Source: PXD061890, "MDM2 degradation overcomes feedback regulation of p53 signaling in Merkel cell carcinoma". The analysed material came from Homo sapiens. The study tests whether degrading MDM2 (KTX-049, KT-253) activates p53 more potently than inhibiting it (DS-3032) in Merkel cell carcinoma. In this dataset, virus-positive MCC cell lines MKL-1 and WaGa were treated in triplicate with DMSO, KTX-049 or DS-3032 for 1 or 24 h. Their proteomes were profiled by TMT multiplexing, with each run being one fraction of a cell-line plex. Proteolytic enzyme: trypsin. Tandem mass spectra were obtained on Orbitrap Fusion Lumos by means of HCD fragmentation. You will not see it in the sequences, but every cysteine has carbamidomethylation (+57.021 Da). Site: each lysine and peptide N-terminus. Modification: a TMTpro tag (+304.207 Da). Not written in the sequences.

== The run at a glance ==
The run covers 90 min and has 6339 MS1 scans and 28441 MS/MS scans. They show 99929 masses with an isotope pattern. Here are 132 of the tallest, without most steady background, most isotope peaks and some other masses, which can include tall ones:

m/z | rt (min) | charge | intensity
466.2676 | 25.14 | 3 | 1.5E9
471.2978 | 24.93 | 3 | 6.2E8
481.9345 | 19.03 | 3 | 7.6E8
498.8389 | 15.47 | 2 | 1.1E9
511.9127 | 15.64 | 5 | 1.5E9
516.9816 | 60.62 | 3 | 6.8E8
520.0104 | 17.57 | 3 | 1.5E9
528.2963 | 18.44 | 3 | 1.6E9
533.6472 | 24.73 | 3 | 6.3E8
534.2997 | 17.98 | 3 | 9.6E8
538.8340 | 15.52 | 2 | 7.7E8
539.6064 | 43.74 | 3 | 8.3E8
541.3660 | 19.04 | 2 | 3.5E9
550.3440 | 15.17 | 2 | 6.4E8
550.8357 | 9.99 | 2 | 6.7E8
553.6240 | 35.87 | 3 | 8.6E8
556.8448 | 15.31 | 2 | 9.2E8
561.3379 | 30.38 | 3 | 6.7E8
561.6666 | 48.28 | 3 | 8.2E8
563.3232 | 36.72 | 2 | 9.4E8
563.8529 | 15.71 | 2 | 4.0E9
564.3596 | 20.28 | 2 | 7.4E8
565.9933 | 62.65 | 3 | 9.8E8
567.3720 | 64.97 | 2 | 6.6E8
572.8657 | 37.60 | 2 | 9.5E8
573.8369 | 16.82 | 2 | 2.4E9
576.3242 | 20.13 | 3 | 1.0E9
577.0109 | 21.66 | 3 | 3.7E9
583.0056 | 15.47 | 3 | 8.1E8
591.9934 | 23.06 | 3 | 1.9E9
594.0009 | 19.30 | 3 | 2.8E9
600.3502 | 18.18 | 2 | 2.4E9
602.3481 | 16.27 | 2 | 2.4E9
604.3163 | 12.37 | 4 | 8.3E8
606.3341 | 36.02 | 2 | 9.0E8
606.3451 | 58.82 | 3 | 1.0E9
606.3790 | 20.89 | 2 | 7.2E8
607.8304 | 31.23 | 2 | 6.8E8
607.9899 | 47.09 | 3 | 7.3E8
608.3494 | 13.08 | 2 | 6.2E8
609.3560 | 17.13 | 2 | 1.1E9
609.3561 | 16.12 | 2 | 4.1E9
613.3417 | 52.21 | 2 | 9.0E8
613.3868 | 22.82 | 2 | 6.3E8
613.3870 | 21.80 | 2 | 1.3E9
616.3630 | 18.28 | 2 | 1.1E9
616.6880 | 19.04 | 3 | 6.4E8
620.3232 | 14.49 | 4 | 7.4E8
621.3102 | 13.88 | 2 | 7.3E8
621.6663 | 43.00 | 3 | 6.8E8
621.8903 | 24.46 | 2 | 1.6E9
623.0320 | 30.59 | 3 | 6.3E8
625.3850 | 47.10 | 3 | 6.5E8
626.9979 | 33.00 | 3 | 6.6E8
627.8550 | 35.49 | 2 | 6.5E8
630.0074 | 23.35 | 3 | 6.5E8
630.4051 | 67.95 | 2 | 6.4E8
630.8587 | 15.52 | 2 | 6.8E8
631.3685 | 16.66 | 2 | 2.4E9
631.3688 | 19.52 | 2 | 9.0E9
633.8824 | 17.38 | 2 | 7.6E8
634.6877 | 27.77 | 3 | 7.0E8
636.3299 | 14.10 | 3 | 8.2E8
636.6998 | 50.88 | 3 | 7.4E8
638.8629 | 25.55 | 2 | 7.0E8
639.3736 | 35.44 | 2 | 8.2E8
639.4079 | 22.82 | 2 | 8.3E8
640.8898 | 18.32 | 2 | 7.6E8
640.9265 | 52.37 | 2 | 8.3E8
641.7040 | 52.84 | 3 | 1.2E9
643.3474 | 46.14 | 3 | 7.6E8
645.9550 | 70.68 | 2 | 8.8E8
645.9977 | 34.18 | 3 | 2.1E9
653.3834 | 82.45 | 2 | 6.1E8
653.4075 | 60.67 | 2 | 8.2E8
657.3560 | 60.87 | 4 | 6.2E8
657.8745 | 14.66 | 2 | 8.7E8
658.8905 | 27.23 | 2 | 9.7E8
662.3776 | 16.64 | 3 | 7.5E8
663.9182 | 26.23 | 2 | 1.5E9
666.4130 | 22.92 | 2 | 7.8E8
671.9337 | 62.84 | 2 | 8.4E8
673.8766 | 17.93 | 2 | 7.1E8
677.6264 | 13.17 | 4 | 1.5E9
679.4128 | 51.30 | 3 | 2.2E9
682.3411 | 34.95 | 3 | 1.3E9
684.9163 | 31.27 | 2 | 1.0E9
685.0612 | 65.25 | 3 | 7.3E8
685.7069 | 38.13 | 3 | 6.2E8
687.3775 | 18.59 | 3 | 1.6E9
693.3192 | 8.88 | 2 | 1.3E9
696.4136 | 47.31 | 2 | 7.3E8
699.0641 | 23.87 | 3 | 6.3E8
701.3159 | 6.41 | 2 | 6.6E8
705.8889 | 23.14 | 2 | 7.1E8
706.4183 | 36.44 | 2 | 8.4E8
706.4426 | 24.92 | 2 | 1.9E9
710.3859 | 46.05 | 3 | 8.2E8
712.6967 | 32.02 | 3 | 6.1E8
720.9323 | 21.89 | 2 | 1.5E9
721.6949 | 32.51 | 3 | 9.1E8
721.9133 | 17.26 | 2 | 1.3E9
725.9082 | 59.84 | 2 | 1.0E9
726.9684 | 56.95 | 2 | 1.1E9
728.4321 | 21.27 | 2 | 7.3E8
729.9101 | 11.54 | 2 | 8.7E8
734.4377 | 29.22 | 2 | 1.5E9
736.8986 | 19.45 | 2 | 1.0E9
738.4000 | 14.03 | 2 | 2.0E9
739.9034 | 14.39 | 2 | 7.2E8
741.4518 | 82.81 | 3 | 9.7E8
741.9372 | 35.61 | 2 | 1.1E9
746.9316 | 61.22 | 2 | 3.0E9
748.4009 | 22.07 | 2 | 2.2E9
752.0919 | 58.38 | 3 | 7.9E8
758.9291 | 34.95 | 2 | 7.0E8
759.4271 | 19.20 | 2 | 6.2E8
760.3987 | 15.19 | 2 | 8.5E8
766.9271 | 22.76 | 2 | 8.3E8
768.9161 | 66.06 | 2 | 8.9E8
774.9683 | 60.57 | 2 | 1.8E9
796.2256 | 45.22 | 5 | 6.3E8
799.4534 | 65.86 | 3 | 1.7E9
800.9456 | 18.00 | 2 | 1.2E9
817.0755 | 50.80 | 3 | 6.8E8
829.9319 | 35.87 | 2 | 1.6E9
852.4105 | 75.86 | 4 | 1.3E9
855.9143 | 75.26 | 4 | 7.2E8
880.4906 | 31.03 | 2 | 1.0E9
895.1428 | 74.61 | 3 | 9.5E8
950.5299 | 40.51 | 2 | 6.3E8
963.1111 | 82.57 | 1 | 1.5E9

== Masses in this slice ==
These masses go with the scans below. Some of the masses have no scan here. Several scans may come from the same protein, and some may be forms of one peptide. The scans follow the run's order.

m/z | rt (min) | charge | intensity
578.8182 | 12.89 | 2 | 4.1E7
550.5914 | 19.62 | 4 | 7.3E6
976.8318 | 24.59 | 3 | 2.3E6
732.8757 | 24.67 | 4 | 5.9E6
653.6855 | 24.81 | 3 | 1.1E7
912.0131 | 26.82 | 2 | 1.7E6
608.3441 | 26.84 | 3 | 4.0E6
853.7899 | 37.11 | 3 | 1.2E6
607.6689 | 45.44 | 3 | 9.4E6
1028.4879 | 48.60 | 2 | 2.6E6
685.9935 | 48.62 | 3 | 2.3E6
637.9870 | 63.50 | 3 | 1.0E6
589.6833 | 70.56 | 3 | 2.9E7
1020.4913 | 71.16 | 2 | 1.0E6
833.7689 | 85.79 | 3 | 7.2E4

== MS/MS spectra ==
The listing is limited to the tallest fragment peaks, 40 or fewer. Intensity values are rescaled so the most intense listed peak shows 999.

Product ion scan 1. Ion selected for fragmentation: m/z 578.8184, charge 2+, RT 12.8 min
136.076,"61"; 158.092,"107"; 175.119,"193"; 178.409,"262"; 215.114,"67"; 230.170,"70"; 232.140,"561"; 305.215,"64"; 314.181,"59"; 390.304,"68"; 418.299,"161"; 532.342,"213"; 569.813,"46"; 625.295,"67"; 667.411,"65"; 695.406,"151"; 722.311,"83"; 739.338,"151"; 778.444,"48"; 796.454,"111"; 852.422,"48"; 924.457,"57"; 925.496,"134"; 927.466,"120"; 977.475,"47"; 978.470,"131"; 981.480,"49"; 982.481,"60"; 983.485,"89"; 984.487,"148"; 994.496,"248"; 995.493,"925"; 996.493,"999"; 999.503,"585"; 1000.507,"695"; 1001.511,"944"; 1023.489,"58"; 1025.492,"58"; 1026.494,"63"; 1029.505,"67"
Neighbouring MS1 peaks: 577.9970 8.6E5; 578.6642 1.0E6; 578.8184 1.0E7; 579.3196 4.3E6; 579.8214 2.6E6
Leading candidate: INYTEGR
Confidence in the match: confident
Marked peaks: {"175.119": "y1", "232.140": "y2", "625.295": "y5", "739.338": "y6", "418.299": "b1", "532.342": "b2", "695.406": "b3", "796.454": "b4", "925.496": "b5", "158.092": "y1-NH3", "215.114": "y2-NH3", "722.311": "y6-NH3", "778.444": "b4-H2O", "390.304": "a1", "667.411": "a3", "569.813": "precursor-H2O 2+", "136.076": "imm Y", "305.215": "cleaved tag"}

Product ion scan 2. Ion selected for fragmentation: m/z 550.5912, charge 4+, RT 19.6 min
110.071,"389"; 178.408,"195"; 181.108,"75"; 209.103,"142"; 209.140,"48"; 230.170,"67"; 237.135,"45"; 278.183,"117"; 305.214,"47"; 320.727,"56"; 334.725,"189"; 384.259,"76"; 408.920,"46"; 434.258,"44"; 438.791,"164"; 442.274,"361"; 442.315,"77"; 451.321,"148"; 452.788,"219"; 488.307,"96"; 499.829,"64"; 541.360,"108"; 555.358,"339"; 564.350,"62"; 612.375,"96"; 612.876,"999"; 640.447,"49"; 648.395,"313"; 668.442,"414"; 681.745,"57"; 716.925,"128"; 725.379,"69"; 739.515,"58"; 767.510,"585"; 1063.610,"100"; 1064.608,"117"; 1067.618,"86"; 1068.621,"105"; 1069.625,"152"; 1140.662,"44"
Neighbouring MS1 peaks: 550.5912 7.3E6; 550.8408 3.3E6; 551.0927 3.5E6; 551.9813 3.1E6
Leading candidate: HLLVHAPEDKK
Confidence in the match: confident
Marked peaks: {"451.321": "y1", "442.315": "y2 2+", "499.829": "y3 2+", "564.350": "y4 2+", "612.876": "y5 2+", "408.920": "y5 3+", "648.395": "y6 2+", "716.925": "y7 2+", "442.274": "b1", "555.358": "b2", "278.183": "b2 2+", "668.442": "b3", "334.725": "b3 2+", "767.510": "b4", "384.259": "b4 2+", "452.788": "b5 2+", "488.307": "b6 2+", "640.447": "a3", "739.515": "a4", "181.108": "int. HA-CO", "209.103": "int. HA", "209.140": "int. VH-CO", "237.135": "int. VH", "110.071": "imm H", "305.214": "cleaved tag"}

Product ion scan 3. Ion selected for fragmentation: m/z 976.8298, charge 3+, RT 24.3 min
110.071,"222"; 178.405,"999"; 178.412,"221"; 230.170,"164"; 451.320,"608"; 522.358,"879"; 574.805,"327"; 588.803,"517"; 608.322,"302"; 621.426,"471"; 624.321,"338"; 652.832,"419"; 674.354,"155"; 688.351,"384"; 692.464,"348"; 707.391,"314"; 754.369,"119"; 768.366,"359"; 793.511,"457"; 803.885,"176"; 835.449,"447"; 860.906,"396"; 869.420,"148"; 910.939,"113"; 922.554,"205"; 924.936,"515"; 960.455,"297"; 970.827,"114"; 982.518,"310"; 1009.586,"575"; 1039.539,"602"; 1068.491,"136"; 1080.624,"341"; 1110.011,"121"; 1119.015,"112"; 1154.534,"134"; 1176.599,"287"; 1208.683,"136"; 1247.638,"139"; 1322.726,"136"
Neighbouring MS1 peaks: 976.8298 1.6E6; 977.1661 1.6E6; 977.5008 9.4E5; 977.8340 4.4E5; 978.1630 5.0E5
Leading candidate: SSEVQFGHAGACANQASETAVAK
Confidence in the match: confident
Marked peaks: {"451.320": "y1", "522.358": "y2", "621.426": "y3", "692.464": "y4", "793.511": "y5", "922.554": "y6", "1009.586": "y7", "1080.624": "y8", "1208.683": "y9", "1322.726": "y10", "608.322": "b3", "707.391": "b4", "835.449": "b5", "982.518": "b6", "1039.539": "b7", "1176.599": "b8", "588.803": "b8 2+", "1247.638": "b9", "624.321": "b9 2+", "652.832": "b10 2+", "688.351": "b11 2+", "768.366": "b12 2+", "803.885": "b13 2+", "860.906": "b14 2+", "924.936": "b15 2+", "960.455": "b16 2+", "1068.491": "b18 2+", "1119.015": "b19 2+", "1154.534": "b20 2+", "1110.011": "b19-H2O 2+", "970.827": "precursor-H2O 3+", "110.071": "imm H"}

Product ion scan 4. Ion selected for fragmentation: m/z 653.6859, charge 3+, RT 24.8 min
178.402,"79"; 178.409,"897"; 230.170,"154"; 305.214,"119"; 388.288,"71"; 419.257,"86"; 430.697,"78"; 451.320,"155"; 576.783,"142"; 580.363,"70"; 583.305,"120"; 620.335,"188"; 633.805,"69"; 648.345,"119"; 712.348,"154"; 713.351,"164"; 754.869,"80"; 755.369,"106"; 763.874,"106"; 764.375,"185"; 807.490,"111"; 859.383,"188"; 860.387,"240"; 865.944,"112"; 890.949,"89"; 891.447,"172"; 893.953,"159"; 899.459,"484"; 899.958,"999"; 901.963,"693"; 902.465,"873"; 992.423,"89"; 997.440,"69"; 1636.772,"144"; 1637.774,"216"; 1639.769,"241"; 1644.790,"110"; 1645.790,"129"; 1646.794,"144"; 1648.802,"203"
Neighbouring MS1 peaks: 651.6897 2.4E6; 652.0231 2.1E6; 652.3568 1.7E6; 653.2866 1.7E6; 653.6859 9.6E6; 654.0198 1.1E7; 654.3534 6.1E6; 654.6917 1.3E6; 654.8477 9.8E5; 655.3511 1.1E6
Leading candidate: NSNPALNDNLEK, carrying a sodium ion in place of a proton (+21.982 Da) at an undetermined site
Confidence in the match: tentative
Marked peaks: {"451.320": "y1", "580.363": "y2", "807.490": "y4", "419.257": "b1", "620.335": "b3", "305.214": "cleaved tag"}

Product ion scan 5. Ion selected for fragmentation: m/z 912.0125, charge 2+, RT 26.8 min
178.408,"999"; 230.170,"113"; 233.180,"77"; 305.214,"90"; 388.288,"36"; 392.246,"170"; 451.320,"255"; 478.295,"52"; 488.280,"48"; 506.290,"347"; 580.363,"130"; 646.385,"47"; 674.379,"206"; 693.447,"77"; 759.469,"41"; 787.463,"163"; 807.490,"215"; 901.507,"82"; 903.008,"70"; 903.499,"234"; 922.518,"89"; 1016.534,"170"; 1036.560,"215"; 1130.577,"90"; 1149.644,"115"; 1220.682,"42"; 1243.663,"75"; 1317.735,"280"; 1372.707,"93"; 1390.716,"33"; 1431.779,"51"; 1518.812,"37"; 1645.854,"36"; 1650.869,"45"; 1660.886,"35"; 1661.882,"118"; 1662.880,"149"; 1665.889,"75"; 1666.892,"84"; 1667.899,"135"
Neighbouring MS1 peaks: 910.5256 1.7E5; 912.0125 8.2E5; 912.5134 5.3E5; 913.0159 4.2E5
Leading candidate: SNPALNDNLEK
Confidence in the match: confident
Marked peaks: {"451.320": "y1", "580.363": "y2", "693.447": "y3", "807.490": "y4", "922.518": "y5", "1036.560": "y6", "1149.644": "y7", "1220.682": "y8", "1317.735": "y9", "1431.779": "y10", "392.246": "b1", "506.290": "b2", "674.379": "b4", "787.463": "b5", "901.507": "b6", "1016.534": "b7", "1130.577": "b8", "1243.663": "b9", "1372.707": "b10", "488.280": "b2-H2O", "478.295": "a2", "646.385": "a4", "759.469": "a5", "903.008": "precursor-H2O 2+", "903.499": "precursor-NH3 2+", "305.214": "cleaved tag"}

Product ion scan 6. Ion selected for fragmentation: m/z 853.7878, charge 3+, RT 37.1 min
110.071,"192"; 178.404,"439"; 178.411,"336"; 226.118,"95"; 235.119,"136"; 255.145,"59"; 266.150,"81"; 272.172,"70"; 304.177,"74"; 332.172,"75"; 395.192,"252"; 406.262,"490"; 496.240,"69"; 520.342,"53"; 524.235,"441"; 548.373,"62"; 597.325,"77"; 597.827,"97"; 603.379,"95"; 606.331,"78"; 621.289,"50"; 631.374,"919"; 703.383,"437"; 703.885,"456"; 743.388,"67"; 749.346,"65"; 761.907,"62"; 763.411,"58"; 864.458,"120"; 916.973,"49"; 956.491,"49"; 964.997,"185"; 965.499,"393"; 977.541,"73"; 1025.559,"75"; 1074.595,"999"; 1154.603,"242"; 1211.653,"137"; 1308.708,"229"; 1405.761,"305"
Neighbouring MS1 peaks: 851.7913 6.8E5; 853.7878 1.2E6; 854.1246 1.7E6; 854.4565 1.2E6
Leading candidate: TPQPPAEEPPHPLTYSQLPR
Confidence in the match: confident
Marked peaks: {"272.172": "y2", "763.411": "y6", "864.458": "y7", "977.541": "y8", "1074.595": "y9", "1211.653": "y10", "606.331": "y10 2+", "1308.708": "y11", "1405.761": "y12", "703.383": "y12 2+", "964.997": "y17 2+", "406.262": "b1", "631.374": "b3", "1025.559": "b7", "1154.603": "b8", "743.388": "b11 2+", "255.145": "y2-NH3", "597.325": "y10-H2O 2+", "956.491": "y17-NH3 2+", "603.379": "a3", "226.118": "int. PQ", "235.119": "int. PH", "266.150": "int. PPA", "332.172": "int. PPH", "395.192": "int. PPAE", "524.235": "int. PPAEE", "621.289": "int. PPAEEP", "110.071": "imm H", "597.827": "y10-H2O 2+ 13C", "703.885": "y12 2+ 13C", "965.499": "y17 2+ 13C"}

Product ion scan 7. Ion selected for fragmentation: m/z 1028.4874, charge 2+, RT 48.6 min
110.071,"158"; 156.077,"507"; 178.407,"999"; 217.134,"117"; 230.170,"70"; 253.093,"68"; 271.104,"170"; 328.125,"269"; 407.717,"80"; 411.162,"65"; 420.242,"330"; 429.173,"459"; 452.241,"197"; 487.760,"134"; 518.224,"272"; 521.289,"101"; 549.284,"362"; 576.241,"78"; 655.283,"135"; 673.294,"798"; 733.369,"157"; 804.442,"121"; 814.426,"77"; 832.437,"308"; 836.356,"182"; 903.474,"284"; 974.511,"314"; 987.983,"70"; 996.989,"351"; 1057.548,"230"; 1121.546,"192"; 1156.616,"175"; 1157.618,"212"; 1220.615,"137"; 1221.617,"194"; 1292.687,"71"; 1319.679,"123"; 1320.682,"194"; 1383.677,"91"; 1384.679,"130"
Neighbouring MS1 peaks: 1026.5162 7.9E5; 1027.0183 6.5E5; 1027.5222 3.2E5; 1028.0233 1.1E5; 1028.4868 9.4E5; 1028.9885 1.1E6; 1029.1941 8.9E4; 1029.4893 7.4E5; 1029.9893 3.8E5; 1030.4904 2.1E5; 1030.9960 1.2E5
Leading candidate: DEPSVAAM[Oxidation]VYPFTGDH
Confidence in the match: confident
Marked peaks: {"156.077": "y1", "271.104": "y2", "328.125": "y3", "429.173": "y4", "576.241": "y5", "673.294": "y6", "836.356": "y7", "420.242": "b1", "549.284": "b2", "733.369": "b4", "832.437": "b5", "903.474": "b6", "974.511": "b7", "1121.546": "b8", "1220.615": "b9", "1383.677": "b10", "253.093": "y2-H2O", "411.162": "y4-H2O", "655.283": "y6-H2O", "814.426": "b5-H2O", "1057.548": "b8-CH4SO", "1156.616": "b9-CH4SO", "1319.679": "b10-CH4SO", "521.289": "a2", "804.442": "a5", "518.224": "int. PFTGD", "110.071": "imm H", "1157.618": "b9-CH4SO 13C", "1221.617": "b9 13C", "1320.682": "b10-CH4SO 13C", "1384.679": "b10 13C"}

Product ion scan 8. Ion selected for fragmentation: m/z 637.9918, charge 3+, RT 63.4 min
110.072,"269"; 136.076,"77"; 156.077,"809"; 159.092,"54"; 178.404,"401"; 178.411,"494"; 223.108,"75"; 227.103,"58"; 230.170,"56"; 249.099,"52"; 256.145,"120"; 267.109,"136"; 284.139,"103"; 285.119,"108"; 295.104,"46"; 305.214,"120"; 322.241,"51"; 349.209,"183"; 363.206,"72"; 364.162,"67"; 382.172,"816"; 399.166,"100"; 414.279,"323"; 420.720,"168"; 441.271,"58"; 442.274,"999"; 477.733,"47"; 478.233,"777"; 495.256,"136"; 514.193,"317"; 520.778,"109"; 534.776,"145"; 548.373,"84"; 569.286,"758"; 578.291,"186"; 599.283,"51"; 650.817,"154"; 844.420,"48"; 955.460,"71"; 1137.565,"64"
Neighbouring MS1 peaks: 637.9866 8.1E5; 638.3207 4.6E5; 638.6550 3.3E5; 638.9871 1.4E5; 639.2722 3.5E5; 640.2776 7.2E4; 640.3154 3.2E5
Leading candidate: HPWDDISYVLPEH
Confidence in the match: confident
Marked peaks: {"156.077": "y1", "285.119": "y2", "382.172": "y3", "495.256": "y4", "844.420": "y7", "442.274": "b1", "363.206": "b3 2+", "420.720": "b4 2+", "955.460": "b5", "478.233": "b5 2+", "534.776": "b6 2+", "578.291": "b7 2+", "267.109": "y2-H2O", "364.162": "y3-H2O", "1137.565": "b7-H2O", "569.286": "b7-H2O 2+", "650.817": "b8-H2O 2+", "414.279": "a1", "227.103": "int. PE", "256.145": "int. PW-CO", "284.139": "int. PW", "399.166": "int. PWD", "514.193": "int. PWDD", "110.072": "imm H", "136.076": "imm Y", "159.092": "imm W", "305.214": "cleaved tag"}

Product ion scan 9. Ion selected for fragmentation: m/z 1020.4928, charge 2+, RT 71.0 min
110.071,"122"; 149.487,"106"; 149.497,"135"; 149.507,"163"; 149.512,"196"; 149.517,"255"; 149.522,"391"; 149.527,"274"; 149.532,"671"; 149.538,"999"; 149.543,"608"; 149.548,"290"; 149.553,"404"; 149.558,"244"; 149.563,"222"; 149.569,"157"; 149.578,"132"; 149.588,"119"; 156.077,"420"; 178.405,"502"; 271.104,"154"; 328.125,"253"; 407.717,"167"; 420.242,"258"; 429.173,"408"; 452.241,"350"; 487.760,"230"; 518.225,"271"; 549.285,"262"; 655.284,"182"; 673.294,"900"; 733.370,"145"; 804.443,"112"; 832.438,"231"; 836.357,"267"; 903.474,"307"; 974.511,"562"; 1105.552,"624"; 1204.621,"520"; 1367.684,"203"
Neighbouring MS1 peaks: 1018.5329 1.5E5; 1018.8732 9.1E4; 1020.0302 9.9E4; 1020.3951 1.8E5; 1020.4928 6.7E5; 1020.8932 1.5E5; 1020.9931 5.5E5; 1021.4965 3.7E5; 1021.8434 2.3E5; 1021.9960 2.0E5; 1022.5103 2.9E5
Against scan 7, the neutral mass is about 15.99 Da lighter. Shared peaks include scan 7's b6, b7, y1, y2, y3, y4, y6 and y7. Moved by the same mass: that scan's b8 to 1105.552, b9 to 1204.621, b10 to 1367.684.
Leading candidate: DEPSVAAMVYPFTGDH
Confidence in the match: confident
Marked peaks: {"156.077": "y1", "271.104": "y2", "328.125": "y3", "429.173": "y4", "673.294": "y6", "836.357": "y7", "420.242": "b1", "549.285": "b2", "733.370": "b4", "832.438": "b5", "903.474": "b6", "974.511": "b7", "1105.552": "b8", "1204.621": "b9", "1367.684": "b10", "655.284": "y6-H2O", "804.443": "a5", "518.225": "int. PFTGD", "110.071": "imm H"}

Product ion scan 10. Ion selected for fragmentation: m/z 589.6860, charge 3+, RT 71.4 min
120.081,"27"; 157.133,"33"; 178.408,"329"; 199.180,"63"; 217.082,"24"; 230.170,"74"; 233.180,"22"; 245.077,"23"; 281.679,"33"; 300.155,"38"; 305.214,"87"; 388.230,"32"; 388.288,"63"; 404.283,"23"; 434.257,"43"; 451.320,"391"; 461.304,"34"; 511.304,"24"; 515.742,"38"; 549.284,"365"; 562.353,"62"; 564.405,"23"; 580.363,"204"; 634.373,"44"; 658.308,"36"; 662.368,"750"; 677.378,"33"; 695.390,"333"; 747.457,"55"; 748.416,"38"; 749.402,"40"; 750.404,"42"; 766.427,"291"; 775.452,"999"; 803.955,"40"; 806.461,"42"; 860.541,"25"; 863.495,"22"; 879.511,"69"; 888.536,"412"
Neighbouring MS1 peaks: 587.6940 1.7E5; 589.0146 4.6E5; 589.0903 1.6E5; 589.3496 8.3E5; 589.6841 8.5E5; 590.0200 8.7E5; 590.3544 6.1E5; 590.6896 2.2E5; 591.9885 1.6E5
Leading candidate: EDILLLADEK
Confidence in the match: confident
Marked peaks: {"451.320": "y1", "580.363": "y2", "695.390": "y3", "766.427": "y4", "879.511": "y5", "434.257": "b1", "549.284": "b2", "662.368": "b3", "775.452": "b4", "888.536": "b5", "562.353": "y2-H2O", "281.679": "y2-H2O 2+", "677.378": "y3-H2O", "748.416": "y4-H2O", "749.402": "y4-NH3", "634.373": "a3", "747.457": "a4", "860.541": "a5", "217.082": "int. DE-CO", "245.077": "int. DE", "300.155": "int. LAD", "305.214": "cleaved tag"}

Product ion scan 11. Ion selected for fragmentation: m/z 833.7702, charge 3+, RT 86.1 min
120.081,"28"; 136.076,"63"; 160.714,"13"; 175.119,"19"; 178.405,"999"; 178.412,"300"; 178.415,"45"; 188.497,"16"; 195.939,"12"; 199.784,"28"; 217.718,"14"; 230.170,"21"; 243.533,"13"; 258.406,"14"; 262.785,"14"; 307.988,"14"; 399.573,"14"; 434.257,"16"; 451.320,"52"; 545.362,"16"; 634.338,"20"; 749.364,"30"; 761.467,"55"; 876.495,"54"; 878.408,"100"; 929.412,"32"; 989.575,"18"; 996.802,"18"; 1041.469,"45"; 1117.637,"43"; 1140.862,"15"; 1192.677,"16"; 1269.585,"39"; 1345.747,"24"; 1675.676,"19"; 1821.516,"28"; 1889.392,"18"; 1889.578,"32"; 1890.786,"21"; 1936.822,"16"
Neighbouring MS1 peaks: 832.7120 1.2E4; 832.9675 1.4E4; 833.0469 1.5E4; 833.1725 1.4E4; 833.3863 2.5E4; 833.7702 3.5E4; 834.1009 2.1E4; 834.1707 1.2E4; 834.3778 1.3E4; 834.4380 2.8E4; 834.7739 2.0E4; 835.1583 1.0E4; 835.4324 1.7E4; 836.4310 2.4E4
Leading candidate: EEADEYIDIGALN[Deamidated]GIFVLGR
Confidence in the match: confident
Marked peaks: {"175.119": "y1", "761.467": "y7", "876.495": "y8", "989.575": "y9", "1117.637": "y11", "1345.747": "y13", "434.257": "b1", "634.338": "b3", "749.364": "b4", "878.408": "b5", "1041.469": "b6", "1269.585": "b8", "120.081": "imm F", "136.076": "imm Y"}

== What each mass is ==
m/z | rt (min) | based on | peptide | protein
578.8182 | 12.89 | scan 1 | INYTEGR | GPI
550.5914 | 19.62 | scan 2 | HLLVHAPEDKK | ACLY
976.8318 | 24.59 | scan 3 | SSEVQFGHAGACANQASETAVAK | ACLY
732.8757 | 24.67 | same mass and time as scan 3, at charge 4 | SSEVQFGHAGACANQASETAVAK | ACLY
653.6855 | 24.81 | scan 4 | NSNPALNDNLEK with a sodium ion in place of a proton (+21.982 Da) (unlocalised) (only a guess) | CLIC1, if the peptide is right
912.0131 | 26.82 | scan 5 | SNPALNDNLEK | CLIC1
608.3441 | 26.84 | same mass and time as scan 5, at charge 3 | SNPALNDNLEK | CLIC1
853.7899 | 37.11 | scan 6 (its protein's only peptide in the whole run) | TPQPPAEEPPHPLTYSQLPR | CASKIN2 (rests on one peptide)
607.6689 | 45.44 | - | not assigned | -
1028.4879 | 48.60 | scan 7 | DEPSVAAM[Oxidation]VYPFTGDH | ACLY
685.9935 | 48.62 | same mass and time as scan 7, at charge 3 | DEPSVAAM[Oxidation]VYPFTGDH | ACLY
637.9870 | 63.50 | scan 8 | HPWDDISYVLPEH | ACLY
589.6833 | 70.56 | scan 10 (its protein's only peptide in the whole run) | EDILLLADEK | GTSE1 (rests on one peptide)
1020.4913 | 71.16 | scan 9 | DEPSVAAMVYPFTGDH | ACLY
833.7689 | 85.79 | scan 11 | EEADEYIDIGALN[Deamidated]GIFVLGR | ACLY

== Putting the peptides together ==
- Scans 2, 3, 7, 8, 9 and 11: 5 peptides of ATP-citrate synthase (ACLY, P53396). These scans cover residues 168-178, 522-537, 753-775, 1046-1065 and 1086-1098 of its 1101 residues.